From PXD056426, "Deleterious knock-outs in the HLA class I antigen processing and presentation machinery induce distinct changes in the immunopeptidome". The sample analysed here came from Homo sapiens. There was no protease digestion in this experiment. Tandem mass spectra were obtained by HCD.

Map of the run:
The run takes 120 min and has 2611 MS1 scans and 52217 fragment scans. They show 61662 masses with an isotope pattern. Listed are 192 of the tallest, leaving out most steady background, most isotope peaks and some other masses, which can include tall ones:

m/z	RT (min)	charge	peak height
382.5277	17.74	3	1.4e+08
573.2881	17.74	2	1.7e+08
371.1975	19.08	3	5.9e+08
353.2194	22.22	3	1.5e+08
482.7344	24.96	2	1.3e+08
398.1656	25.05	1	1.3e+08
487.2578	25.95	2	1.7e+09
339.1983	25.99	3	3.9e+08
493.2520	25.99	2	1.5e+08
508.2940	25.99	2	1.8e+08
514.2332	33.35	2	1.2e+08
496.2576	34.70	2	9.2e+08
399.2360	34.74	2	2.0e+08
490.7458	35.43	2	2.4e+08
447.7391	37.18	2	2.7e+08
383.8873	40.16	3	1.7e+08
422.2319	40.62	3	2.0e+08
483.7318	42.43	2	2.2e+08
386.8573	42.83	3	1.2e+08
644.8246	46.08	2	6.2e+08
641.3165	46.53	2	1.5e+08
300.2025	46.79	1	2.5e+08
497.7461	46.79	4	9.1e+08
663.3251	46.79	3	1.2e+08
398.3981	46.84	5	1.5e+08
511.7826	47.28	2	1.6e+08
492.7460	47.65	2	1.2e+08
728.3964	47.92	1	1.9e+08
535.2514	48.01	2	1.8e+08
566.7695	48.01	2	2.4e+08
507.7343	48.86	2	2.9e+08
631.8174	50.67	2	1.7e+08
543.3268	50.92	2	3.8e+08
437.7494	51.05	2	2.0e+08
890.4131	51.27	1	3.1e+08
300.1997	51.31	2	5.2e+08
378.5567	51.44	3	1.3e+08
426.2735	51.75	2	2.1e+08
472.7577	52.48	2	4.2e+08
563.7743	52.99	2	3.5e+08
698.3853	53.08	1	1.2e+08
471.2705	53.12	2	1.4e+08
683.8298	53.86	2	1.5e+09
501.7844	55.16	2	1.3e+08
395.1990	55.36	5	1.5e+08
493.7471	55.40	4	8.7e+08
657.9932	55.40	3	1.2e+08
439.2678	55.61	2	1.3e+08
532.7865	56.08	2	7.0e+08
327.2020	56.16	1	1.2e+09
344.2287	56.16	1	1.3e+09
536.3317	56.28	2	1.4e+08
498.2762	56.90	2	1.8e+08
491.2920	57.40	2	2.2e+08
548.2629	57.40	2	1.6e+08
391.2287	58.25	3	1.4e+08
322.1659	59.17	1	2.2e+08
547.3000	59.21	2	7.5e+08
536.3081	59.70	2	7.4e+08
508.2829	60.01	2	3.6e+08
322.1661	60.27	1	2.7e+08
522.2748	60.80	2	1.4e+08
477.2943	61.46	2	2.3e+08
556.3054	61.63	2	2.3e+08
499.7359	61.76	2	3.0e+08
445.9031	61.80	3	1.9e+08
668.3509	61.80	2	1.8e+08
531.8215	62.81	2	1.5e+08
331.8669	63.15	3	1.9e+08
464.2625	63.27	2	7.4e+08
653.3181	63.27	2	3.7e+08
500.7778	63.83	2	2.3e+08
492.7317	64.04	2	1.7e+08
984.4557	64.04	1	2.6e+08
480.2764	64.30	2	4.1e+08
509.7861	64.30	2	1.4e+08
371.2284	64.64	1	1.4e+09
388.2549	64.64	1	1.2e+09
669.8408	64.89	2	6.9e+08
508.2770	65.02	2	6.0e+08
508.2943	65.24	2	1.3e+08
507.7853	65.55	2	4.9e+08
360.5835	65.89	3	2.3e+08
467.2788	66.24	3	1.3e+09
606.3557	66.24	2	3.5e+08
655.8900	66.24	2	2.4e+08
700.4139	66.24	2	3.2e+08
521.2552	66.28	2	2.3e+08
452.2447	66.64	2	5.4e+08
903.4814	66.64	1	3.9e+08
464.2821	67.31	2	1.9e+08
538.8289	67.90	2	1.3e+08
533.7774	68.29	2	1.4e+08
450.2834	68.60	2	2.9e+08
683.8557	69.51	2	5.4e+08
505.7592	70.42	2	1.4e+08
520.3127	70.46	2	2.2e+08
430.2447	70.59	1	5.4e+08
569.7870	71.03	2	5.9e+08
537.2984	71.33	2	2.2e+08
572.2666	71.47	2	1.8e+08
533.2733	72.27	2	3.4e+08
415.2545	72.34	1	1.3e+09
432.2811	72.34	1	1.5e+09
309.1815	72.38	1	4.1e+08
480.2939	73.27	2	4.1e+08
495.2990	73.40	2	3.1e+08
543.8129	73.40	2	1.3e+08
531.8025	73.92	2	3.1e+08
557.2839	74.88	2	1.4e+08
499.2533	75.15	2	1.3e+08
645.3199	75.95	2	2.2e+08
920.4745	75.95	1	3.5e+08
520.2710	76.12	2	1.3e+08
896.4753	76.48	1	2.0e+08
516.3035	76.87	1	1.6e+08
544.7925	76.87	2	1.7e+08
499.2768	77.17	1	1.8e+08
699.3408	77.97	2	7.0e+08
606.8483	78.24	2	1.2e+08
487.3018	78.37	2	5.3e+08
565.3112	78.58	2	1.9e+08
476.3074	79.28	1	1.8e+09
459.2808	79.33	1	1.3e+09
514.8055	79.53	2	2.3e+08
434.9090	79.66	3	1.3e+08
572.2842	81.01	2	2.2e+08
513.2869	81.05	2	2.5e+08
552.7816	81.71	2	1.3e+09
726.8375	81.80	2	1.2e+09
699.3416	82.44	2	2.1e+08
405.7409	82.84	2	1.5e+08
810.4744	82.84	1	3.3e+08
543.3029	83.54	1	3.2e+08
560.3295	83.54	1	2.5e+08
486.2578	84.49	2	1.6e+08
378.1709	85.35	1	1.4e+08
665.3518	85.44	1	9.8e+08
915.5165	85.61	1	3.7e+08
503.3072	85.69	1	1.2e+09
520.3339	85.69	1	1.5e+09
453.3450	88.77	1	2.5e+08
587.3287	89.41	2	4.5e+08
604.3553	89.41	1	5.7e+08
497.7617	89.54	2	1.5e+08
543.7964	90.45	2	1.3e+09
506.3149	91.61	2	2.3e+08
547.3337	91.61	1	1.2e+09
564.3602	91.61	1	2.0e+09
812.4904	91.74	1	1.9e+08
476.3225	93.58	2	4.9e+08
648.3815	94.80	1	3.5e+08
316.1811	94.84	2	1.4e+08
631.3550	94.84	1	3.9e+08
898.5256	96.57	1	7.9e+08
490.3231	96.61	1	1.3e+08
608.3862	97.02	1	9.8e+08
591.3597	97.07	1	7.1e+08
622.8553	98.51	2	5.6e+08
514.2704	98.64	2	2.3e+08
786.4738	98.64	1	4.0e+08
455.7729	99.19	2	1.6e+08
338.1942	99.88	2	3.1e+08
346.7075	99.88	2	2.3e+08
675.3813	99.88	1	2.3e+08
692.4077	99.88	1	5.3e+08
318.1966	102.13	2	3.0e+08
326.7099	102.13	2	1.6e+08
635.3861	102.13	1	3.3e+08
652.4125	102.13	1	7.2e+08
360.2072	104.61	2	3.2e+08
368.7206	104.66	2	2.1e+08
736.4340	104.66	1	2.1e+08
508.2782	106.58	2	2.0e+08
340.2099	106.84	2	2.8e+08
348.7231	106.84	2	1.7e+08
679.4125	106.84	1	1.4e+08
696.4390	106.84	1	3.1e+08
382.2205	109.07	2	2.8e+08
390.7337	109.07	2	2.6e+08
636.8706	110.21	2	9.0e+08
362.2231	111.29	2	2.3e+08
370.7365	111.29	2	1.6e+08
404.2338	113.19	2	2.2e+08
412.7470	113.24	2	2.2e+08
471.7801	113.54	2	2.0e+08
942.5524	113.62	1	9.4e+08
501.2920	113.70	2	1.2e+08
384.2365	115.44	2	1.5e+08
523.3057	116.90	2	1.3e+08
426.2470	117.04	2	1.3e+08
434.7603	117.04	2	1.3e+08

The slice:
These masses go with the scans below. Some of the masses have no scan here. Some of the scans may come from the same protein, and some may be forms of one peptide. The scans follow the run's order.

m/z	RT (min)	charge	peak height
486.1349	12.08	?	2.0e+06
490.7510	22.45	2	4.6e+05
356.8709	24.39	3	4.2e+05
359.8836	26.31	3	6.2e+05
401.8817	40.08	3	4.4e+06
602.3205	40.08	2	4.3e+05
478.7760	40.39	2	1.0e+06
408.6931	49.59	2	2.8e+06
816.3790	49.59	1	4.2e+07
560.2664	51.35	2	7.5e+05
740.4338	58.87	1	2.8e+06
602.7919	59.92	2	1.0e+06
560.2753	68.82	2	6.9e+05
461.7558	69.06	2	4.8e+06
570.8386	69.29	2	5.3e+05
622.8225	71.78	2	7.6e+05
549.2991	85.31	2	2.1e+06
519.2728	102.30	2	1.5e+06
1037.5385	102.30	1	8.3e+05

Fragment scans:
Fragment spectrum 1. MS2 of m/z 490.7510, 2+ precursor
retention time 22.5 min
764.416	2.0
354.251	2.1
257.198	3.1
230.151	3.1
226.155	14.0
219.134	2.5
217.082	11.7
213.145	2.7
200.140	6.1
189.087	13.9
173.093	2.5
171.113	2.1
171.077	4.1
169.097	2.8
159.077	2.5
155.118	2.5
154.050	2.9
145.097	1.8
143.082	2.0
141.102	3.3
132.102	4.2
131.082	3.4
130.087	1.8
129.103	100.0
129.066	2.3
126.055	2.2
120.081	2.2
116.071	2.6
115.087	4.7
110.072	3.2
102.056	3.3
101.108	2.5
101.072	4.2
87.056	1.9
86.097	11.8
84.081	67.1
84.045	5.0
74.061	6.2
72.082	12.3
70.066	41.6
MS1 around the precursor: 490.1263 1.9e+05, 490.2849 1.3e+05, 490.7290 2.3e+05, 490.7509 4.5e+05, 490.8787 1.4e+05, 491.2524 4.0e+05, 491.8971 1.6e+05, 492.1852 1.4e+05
Labelled peaks:
ion	m/z
y1	132.102
y2	219.134
y7	764.416
b2	217.082
a2	189.087
imm. T	74.061
imm. E-H2O	84.045
imm. K-NH3	84.081
imm. L/I	86.097
imm. Q	101.072
imm. K	101.108
imm. E	102.056
What it could be:
1) SETSTKQSL (confidence 0.50)
2) anything else (confidence 0.50)

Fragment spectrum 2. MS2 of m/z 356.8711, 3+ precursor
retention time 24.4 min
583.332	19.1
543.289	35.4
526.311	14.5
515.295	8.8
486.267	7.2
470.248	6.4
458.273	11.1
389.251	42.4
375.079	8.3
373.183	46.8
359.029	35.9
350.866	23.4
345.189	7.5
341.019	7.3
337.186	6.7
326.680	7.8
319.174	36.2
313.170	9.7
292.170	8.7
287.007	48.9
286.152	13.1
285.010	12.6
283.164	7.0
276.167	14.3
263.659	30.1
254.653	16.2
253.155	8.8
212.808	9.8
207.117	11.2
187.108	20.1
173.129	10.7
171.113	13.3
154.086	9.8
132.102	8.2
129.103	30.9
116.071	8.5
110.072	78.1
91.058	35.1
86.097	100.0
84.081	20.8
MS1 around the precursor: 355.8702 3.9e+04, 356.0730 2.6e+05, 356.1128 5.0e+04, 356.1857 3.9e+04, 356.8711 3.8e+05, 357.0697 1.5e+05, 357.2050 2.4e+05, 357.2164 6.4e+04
Labelled peaks:
ion	m/z
y1	132.102
y3	389.251
y4	526.311
y4^2	263.659
y5	583.332
y5^2	292.170
b2	286.152
b3	373.183
b4	486.267
b5	543.289
y4-H2O^2	254.653
y5-H2O^2	283.164
a3	345.189
a4	458.273
a5	515.295
prec-H2O^3	350.866
int LG	171.113
imm. L/I	86.097
imm. H	110.072
What it could be:
1) RESLGHTRL (confidence 0.99)

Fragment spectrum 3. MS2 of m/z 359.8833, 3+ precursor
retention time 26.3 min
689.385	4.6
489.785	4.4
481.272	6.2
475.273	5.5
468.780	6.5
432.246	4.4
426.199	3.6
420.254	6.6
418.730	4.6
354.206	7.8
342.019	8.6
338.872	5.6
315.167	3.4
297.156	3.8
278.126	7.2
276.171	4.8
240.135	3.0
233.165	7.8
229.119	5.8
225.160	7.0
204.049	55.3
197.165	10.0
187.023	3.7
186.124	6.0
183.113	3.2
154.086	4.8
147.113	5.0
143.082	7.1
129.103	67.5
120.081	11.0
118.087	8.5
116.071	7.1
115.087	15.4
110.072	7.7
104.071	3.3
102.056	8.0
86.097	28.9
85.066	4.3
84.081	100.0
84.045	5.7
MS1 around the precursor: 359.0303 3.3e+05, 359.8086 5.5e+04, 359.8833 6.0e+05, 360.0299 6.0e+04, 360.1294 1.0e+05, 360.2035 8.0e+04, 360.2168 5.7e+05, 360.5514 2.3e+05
Labelled peaks:
ion	m/z
y1	118.087
y4	432.246
y6	689.385
y7^2	418.730
y8^2	475.273
y2-H2O	229.119
b2-NH3	225.160
b3-H2O^2	186.124
prec-NH3^3	354.206
imm. E-H2O	84.045
imm. K-NH3	84.081
imm. L/I	86.097
imm. E	102.056
imm. F	120.081
What it could be:
1) KLFKEGKEV (confidence 0.99)

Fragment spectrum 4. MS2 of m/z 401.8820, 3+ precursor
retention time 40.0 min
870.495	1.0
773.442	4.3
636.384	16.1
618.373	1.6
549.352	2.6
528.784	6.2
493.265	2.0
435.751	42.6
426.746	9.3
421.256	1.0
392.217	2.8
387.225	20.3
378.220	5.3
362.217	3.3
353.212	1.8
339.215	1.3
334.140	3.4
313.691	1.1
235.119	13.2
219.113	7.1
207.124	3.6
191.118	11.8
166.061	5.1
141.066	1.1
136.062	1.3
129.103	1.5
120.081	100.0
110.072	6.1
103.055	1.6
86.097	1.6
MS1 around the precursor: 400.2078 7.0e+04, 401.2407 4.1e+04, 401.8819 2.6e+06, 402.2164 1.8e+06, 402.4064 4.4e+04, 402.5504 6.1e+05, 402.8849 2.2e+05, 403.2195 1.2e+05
Labelled peaks:
ion	m/z
y3	421.256
y4	549.352
y5	636.384
y6	773.442
y6^2	387.225
y7	870.495
y7^2	435.751
y8^2	493.265
y9^2	528.784
b2	219.113
b3	334.140
y5-H2O	618.373
y6-H2O^2	378.220
y7-H2O^2	426.746
a2	191.118
int PH-CO	207.124
int PH	235.119
imm. H	110.072
imm. F	120.081
What it could be:
1) FADPHSKRVF (confidence 0.99)

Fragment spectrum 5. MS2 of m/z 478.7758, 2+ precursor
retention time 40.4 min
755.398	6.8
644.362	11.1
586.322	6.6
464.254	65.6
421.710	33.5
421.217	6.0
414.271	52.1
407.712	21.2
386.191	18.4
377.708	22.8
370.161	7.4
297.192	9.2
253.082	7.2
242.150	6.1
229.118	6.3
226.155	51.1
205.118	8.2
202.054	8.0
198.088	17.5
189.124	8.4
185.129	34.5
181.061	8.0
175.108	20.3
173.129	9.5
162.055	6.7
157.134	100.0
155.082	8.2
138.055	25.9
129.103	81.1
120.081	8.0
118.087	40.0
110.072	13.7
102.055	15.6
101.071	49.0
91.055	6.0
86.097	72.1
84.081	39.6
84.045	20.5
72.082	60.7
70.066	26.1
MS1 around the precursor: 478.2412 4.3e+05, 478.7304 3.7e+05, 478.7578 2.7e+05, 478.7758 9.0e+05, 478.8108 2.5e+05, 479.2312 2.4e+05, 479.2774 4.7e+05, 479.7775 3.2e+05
Labelled peaks:
ion	m/z
y1	118.087
y2	189.124
y4	414.271
y6	644.362
b2	185.129
y7-NH3	755.398
y7-H2O^2	377.708
a2	157.134
int PK	226.155
int LQ	242.150
int PKA	297.192
imm. P	70.066
imm. V	72.082
imm. E-H2O	84.045
imm. K-NH3	84.081
imm. L/I	86.097
imm. Q	101.071
imm. E	102.055
What it could be:
1) ALQTEPKAV (confidence 0.99)

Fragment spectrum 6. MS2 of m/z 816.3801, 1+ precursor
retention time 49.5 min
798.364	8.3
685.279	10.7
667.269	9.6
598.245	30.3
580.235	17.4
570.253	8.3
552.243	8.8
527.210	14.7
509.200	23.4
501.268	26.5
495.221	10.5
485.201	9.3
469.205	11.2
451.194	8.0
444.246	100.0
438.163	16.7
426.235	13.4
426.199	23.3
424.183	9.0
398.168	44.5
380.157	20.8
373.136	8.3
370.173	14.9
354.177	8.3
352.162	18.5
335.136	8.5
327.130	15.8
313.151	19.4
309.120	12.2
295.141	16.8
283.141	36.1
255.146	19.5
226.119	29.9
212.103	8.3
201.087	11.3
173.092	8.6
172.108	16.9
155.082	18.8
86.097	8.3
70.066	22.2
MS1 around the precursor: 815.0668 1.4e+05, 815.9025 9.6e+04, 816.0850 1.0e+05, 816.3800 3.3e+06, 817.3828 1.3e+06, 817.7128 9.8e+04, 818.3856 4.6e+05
Labelled peaks:
ion	m/z
y5	444.246
y6	501.268
b2	201.087
b4	373.136
b6	527.210
b7	598.245
b8	685.279
y5-H2O	426.235
b6-H2O	509.200
b7-H2O	580.235
b8-H2O	667.269
a2	173.092
a7	570.253
prec-H2O	798.364
int GP	155.082
int GPG	212.103
int PGA	226.119
int GPGA	283.141
int PGAS	313.151
int DGPG	327.130
imm. P	70.066
imm. L/I	86.097
What it could be:
1) AEDGPGASL (confidence 0.99)

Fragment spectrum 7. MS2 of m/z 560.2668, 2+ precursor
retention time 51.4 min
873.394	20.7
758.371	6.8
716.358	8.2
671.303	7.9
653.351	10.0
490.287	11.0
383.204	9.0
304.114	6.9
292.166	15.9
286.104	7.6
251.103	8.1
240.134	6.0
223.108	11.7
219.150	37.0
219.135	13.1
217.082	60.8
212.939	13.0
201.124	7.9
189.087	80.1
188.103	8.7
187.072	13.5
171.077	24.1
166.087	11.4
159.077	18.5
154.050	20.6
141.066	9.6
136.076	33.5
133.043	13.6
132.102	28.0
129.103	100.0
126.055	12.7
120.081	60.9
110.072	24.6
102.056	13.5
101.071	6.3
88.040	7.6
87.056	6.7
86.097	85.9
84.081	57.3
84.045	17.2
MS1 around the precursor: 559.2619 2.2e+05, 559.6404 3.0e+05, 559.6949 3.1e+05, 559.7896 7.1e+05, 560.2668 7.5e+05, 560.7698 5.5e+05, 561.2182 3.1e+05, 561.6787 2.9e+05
Labelled peaks:
ion	m/z
y1	132.102
y4	490.287
y5	653.351
b2	217.082
b3	304.114
b3-H2O	286.104
a2	189.087
imm. E-H2O	84.045
imm. K-NH3	84.081
imm. L/I	86.097
imm. E	102.056
imm. Y	136.076
What it could be:
1) SESYYKETL (confidence 0.99)

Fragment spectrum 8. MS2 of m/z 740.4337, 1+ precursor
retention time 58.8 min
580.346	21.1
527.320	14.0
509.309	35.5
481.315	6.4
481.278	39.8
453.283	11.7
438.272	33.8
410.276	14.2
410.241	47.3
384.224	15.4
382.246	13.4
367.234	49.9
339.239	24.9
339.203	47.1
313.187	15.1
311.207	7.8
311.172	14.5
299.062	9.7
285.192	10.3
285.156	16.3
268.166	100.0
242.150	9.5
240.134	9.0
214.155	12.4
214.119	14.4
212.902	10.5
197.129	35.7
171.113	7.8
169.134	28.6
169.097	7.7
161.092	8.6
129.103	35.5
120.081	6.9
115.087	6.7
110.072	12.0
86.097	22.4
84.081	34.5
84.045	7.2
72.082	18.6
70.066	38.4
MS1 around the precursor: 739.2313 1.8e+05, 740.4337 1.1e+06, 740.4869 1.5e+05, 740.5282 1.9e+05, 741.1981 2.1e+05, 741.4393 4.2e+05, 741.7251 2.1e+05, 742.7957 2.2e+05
Labelled peaks:
ion	m/z
y2	161.092
b2	197.129
b3	268.166
b4	339.203
b5	410.241
b6	481.278
b7	580.346
y3-H2O	242.150
y4-H2O	313.187
a2	169.134
a4	311.207
a5	382.246
a6	453.283
int PA	169.097
int AV	171.113
int AAA	214.119
int PAA	240.134
int AAAA	285.156
int PAAA	311.172
imm. P	70.066
imm. V	72.082
What it could be:
1) VPAAAAVAA (confidence 0.40)
2) AAAPVAVAA (confidence 0.25)
3) PVAAAAVAA (confidence 0.15)
4) anything else (confidence 0.20)
Another sequence also explains some of the peaks.

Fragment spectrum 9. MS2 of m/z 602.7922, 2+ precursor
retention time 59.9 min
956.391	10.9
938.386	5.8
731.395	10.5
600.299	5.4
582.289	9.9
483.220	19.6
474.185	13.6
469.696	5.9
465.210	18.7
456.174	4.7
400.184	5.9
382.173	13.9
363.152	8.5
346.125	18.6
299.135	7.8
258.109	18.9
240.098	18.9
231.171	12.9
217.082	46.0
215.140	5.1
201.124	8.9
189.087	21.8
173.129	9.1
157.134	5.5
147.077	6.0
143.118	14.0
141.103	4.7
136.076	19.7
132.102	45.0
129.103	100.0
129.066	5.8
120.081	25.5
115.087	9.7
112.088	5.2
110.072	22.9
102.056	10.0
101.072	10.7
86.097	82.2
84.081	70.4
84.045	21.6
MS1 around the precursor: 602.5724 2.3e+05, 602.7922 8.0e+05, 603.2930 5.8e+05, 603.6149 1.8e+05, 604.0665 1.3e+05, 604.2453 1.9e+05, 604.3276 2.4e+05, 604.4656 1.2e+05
Labelled peaks:
ion	m/z
y1	132.102
y2	231.171
y8	731.395
b2	217.082
b3	346.125
b4	474.185
b4-H2O	456.174
b10-H2O	956.391
a2	189.087
int PSGG	299.135
int PSGGT	400.184
imm. E-H2O	84.045
imm. L/I	86.097
imm. Q	101.072
imm. E	102.056
What it could be:
1) SEEQPSGGTTVL (confidence 0.90)

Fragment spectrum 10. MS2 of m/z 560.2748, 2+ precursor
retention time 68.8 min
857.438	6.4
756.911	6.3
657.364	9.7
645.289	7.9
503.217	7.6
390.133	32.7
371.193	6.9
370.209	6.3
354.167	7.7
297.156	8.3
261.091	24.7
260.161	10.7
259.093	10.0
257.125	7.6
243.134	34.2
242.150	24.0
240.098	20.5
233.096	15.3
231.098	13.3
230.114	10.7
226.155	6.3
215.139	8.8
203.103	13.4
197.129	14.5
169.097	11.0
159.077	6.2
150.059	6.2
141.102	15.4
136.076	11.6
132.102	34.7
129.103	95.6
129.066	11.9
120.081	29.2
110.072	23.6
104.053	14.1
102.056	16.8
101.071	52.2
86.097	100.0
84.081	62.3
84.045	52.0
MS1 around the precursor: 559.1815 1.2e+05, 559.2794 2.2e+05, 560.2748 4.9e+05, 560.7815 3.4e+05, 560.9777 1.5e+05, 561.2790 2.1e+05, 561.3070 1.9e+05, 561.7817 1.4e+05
Labelled peaks:
ion	m/z
y1	132.102
y2	260.161
b2	261.091
b3	390.133
b4	503.217
y2-H2O	242.150
y2-NH3	243.134
y3-H2O	370.209
y3-NH3	371.193
a2	233.096
imm. E-H2O	84.045
imm. L/I	86.097
imm. Q	101.071
imm. E	102.056
imm. M	104.053
What it could be:
1) MEEITQQQL (confidence 0.99)

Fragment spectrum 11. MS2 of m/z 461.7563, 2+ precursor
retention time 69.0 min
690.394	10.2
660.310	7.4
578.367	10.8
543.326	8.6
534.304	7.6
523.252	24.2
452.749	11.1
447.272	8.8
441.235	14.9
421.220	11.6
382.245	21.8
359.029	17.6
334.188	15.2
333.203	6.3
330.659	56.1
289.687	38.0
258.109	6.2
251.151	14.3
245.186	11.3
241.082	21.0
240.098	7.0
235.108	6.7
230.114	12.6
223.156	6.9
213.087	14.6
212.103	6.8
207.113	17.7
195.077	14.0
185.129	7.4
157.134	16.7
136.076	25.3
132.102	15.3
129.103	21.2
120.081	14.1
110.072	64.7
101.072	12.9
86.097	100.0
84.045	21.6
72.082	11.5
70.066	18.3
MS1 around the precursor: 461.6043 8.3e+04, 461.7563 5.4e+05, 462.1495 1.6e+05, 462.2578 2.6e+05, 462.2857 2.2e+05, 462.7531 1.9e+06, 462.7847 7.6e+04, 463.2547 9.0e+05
Labelled peaks:
ion	m/z
y1	132.102
y2	245.186
y3	382.245
y5	578.367
y5^2	289.687
y6^2	333.203
b2	258.109
b2-H2O	240.098
b2-NH3	241.082
b5-H2O	523.252
b6-H2O	660.310
b6-H2O^2	330.659
a1	101.072
a2	230.114
prec-H2O^2	452.749
int HI-CO	223.156
int HI	251.151
int PVH	334.188
int SPVH	421.220
int PVHI	447.272
imm. P	70.066
imm. V	72.082
imm. E-H2O	84.045
imm. L/I	86.097
imm. H	110.072
What it could be:
1) QESPVHIL (confidence 0.99)

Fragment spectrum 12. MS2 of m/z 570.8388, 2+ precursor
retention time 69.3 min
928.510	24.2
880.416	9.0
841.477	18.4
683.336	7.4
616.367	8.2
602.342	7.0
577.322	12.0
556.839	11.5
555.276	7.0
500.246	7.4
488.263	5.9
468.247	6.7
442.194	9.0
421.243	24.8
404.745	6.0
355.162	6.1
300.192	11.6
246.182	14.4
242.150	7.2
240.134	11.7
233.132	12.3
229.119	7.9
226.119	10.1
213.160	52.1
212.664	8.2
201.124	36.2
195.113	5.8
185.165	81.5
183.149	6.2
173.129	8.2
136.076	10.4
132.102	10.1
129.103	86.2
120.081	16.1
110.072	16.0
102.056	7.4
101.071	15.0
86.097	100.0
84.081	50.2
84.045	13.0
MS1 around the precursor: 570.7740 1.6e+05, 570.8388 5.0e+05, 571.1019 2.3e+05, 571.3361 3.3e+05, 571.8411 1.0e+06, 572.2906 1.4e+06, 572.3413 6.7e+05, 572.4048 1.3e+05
Labelled peaks:
ion	m/z
y2	246.182
y5	616.367
y7	841.477
y7^2	421.243
y8	928.510
b2	213.160
b3	300.192
a2	185.165
int LS-CO	173.129
int LS	201.124
int PQ	226.119
int LQ	242.150
int PQE	355.162
int SPQE	442.194
int PQEL	468.247
imm. E-H2O	84.045
imm. K-NH3	84.081
imm. L/I	86.097
imm. Q	101.071
imm. E	102.056
What it could be:
1) VLSPQELQKV (confidence 0.90)

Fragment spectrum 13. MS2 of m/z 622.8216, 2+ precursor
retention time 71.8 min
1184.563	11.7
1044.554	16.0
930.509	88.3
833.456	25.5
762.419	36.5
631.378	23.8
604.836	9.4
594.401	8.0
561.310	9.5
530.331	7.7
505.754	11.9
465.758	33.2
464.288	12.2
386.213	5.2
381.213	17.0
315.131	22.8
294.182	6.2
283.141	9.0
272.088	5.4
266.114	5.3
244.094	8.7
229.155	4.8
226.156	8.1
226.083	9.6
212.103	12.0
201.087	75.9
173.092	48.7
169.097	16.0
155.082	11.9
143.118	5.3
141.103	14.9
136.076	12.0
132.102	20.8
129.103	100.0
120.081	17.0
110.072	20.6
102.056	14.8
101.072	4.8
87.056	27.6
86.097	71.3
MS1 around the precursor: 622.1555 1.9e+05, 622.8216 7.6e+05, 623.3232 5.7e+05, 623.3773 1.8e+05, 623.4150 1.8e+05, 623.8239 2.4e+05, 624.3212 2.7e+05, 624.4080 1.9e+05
Labelled peaks:
ion	m/z
y1	132.102
y4	530.331
y5	631.378
y6	762.419
y7	833.456
y8	930.509
y8^2	465.758
y9	1044.554
b2	201.087
b3	315.131
a2	173.092
int PA-CO	141.103
int PA	169.097
int NP	212.103
int EN-H2O	226.083
int EN	244.094
int NPA	283.141
imm. L/I	86.097
imm. N	87.056
imm. E	102.056
What it could be:
1) AENPAMTRELL (confidence 0.99)

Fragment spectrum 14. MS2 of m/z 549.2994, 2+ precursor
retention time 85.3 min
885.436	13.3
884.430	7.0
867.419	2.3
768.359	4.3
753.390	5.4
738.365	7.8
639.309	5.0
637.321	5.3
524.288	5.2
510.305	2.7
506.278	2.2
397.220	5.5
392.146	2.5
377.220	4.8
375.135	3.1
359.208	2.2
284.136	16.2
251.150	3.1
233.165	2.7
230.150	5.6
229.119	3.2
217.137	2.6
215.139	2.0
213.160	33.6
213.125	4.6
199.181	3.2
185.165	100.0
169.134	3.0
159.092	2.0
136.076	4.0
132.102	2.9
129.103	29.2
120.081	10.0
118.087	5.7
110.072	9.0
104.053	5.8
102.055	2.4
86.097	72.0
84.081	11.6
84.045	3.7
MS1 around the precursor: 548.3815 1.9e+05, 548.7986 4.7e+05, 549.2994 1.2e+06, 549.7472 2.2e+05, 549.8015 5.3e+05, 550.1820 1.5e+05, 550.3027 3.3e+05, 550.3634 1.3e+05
Labelled peaks:
ion	m/z
y1	118.087
y5	637.321
y6	738.365
y7	885.436
b2	213.160
y2-H2O	229.119
y7-H2O	867.419
a2	185.165
int TK	230.150
int FTK-H2O	359.208
int FTK	377.220
int FDE	392.146
int FTKF	524.288
imm. E-H2O	84.045
imm. K-NH3	84.081
imm. L/I	86.097
imm. E	102.055
imm. F	120.081
What it could be:
1) VIFTKFDEV (confidence 0.99)

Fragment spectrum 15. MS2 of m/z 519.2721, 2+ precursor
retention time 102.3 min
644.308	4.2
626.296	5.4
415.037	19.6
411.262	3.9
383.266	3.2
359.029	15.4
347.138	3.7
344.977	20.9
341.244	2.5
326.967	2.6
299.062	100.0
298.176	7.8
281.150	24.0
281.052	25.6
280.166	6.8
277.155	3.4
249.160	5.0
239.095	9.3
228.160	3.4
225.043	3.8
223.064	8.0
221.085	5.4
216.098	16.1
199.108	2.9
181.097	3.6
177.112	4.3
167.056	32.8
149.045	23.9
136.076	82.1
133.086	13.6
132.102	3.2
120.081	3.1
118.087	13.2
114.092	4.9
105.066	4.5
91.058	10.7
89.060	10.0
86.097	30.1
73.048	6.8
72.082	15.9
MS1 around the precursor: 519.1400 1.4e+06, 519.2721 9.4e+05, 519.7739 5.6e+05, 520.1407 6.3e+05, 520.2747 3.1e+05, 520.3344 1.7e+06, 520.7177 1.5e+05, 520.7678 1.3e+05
Labelled peaks:
ion	m/z
y1	118.087
y2	281.150
b2	216.098
b3	347.138
b6	644.308
b6-H2O	626.296
int PTV-H2O	280.166
int PTV	298.176
int PTVI	411.262
imm. V	72.082
imm. L/I	86.097
imm. Y	136.076
What it could be:
1) SQMPTVIYV (confidence 0.99)

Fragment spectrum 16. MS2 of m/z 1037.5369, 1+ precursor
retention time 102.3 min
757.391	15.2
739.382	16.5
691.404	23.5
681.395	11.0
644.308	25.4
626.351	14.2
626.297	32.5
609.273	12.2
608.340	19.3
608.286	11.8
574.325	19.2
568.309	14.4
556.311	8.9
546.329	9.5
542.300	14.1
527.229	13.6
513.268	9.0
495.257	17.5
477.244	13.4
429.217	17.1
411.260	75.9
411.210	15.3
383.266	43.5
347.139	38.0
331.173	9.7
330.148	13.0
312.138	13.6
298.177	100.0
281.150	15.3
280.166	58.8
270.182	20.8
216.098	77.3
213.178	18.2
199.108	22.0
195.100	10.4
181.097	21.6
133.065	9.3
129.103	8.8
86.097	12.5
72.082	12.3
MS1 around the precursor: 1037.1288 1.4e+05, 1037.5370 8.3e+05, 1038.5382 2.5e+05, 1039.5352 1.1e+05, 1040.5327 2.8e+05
Same neutral mass as scan 15, in a different charge state and at about the same time. Recurring here: scan 15's b2, b3, b6 and y2.
Labelled peaks:
ion	m/z
y2	281.150
y6	691.404
b2	216.098
b3	347.139
b6	644.308
b7	757.391
b5-H2O	527.229
b6-H2O	626.297
b7-H2O	739.382
int PTV-H2O	280.166
int PTV	298.177
int MPT-H2O	312.138
int MPT	330.148
int PTVI	411.260
int MPTV	429.217
int PTVIY	574.325
imm. V	72.082
imm. L/I	86.097
What it could be:
1) SQMPTVIYV (confidence 0.99)

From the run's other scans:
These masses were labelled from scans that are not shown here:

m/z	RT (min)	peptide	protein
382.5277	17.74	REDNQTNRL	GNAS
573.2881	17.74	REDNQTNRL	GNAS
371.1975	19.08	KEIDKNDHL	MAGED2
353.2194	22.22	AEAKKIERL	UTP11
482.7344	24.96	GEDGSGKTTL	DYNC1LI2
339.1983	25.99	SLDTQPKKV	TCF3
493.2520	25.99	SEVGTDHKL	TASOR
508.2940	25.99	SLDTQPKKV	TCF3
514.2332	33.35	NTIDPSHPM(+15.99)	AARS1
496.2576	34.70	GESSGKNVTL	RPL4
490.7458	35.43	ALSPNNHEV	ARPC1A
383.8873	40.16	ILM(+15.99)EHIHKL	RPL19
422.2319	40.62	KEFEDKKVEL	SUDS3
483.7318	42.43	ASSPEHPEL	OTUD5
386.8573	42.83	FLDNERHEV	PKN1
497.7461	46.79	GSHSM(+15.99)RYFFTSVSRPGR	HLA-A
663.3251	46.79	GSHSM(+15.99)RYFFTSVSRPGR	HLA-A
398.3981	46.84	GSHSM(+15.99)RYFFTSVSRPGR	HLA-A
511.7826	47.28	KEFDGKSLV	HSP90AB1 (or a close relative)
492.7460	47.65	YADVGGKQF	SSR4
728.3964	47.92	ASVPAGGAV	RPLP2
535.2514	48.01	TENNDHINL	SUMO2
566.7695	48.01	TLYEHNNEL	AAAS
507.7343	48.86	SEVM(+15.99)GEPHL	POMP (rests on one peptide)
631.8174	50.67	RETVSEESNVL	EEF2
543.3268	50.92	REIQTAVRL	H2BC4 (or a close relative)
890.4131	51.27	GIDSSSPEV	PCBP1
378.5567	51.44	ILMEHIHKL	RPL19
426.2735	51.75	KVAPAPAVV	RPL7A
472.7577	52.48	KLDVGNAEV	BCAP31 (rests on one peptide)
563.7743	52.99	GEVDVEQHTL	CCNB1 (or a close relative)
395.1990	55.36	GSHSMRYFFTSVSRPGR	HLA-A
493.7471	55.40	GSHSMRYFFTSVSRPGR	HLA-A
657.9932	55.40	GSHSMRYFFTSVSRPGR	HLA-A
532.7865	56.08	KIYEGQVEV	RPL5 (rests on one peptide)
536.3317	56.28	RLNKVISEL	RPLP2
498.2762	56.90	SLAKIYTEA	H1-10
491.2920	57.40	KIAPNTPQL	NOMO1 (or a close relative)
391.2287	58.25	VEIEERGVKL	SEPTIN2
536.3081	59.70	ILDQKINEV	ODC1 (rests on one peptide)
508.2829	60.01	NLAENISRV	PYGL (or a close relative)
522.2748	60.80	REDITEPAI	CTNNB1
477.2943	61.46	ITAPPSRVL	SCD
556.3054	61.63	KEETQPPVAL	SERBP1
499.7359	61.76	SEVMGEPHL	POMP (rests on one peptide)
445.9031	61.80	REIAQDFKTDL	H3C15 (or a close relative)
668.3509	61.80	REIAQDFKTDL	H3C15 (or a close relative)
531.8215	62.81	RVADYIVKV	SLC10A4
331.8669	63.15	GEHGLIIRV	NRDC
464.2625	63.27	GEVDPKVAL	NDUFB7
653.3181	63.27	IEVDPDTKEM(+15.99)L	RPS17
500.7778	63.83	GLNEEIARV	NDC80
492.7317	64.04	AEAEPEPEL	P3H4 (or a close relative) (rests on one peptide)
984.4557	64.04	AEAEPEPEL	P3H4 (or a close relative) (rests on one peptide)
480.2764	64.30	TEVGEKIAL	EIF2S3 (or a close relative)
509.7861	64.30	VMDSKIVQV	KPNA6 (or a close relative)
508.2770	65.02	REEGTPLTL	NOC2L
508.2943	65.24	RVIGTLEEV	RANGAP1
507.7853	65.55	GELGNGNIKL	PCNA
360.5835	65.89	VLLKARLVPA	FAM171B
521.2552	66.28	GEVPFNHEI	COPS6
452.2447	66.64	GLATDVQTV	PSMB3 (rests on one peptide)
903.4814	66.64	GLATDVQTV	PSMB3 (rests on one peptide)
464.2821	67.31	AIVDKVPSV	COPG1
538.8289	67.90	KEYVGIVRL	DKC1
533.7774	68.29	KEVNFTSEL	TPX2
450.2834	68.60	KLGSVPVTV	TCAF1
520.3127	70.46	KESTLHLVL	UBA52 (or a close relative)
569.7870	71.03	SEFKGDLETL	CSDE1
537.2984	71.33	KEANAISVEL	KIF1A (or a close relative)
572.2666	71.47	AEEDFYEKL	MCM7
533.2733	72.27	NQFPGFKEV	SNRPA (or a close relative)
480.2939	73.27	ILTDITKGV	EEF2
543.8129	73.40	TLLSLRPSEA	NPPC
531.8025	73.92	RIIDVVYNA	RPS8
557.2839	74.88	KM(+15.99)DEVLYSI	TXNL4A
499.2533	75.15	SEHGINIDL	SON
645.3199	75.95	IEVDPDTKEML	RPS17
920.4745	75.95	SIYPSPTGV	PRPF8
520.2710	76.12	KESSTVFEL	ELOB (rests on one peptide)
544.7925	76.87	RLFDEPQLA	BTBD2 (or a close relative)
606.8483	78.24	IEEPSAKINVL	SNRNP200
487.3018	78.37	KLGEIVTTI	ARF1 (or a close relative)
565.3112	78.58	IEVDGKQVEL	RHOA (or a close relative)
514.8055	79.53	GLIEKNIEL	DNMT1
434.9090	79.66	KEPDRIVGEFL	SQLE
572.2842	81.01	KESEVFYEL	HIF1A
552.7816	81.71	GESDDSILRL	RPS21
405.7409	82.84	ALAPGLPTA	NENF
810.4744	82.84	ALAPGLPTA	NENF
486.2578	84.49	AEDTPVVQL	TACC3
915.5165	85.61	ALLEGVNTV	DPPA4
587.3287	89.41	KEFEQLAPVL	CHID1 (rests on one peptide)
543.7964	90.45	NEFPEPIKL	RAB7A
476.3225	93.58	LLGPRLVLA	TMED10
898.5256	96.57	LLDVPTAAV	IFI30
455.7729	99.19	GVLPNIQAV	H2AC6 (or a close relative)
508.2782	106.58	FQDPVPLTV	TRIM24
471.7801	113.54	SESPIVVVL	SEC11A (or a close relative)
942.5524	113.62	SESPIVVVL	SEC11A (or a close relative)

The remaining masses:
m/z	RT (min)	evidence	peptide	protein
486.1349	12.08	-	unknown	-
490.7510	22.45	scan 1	SETSTKQSL (only a guess)	C2CD3, if the peptide is right
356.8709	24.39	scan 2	RESLGHTRL	BPTF
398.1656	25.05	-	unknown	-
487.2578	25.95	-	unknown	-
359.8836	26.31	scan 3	KLFKEGKEV	BPTF
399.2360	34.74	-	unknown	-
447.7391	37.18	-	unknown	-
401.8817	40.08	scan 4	FADPHSKRVF	CLASP1
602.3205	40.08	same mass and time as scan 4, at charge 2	FADPHSKRVF	CLASP1
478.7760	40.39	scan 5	ALQTEPKAV	C2CD3
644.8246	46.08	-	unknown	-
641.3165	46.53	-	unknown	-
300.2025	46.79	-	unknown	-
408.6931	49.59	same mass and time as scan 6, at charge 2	AEDGPGASL	OBSL1
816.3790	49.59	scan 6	AEDGPGASL	OBSL1
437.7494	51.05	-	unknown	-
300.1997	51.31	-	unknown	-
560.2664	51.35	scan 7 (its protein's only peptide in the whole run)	SESYYKETL	THAP12 (rests on one peptide)
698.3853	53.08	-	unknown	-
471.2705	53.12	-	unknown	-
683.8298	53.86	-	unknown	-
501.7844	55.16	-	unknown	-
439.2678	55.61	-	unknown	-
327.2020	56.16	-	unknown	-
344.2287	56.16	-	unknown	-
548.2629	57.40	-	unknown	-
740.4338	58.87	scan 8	VPAAAAVAA (only a guess)	-
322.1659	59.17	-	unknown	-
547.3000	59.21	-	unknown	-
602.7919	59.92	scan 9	SEEQPSGGTTVL	AMOT
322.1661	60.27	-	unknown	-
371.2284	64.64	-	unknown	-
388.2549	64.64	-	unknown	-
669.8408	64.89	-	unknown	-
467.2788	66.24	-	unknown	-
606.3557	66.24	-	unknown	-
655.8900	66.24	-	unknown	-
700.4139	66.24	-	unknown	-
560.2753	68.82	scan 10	MEEITQQQL	MTOR
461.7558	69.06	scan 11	QESPVHIL	OBSL1
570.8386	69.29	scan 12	VLSPQELQKV	ARMCX3
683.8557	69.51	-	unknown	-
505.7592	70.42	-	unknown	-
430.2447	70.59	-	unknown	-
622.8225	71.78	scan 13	AENPAMTRELL	ARMCX3
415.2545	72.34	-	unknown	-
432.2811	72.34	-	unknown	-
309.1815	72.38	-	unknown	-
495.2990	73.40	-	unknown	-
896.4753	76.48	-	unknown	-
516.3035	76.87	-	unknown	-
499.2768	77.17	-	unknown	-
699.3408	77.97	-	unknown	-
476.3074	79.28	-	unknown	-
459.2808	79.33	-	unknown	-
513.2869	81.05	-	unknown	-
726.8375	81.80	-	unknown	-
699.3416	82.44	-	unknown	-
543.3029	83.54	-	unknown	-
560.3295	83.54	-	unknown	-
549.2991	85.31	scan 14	VIFTKFDEV	CLASP1
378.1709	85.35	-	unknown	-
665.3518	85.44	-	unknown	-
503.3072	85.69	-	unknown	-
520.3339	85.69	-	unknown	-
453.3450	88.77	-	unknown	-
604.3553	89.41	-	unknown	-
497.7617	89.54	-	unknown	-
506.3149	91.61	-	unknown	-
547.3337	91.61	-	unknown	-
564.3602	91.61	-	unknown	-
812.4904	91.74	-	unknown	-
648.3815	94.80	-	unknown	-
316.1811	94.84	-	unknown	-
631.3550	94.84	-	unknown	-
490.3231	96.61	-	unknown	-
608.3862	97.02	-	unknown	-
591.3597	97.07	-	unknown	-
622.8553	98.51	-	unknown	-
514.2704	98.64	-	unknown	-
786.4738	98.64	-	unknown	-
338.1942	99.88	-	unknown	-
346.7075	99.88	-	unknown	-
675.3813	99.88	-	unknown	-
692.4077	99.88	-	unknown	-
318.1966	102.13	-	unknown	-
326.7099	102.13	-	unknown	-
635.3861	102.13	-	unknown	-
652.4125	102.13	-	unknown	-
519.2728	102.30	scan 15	SQMPTVIYV	LRIF1
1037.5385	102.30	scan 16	SQMPTVIYV	LRIF1
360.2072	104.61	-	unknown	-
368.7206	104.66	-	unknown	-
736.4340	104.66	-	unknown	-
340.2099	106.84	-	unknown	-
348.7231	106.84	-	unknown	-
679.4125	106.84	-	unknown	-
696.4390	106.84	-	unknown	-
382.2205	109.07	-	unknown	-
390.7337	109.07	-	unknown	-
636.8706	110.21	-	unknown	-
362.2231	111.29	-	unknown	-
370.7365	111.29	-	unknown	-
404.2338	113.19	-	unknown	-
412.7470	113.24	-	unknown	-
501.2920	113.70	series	probably an ethoxylated polymer, in a series 44.026 Da apart in neutral mass	-
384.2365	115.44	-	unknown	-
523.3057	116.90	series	probably an ethoxylated polymer, in a series 44.026 Da apart in neutral mass	-
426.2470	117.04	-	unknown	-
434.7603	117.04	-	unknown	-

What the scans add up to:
- Scans 2 and 3: 2 peptides of Nucleosome-remodeling factor subunit BPTF (BPTF, Q12830). These scans cover residues 804-812 and 967-975 of its 3046 residues.
- Scans 4 and 14: 2 peptides of CLIP-associating protein 1 (CLASP1, Q7Z460). These scans cover residues 218-226 and 905-914 of its 1538 residues.
- Scans 6 and 11: 2 peptides of Obscurin-like protein 1 (OBSL1, O75147). These scans cover residues 184-192 and 711-718 of its 1896 residues.
- Scans 12 and 13: 2 peptides of Armadillo repeat-containing X-linked protein 3 (ARMCX3, Q9UH62). These scans cover residues 117-126 and 271-281 of its 379 residues.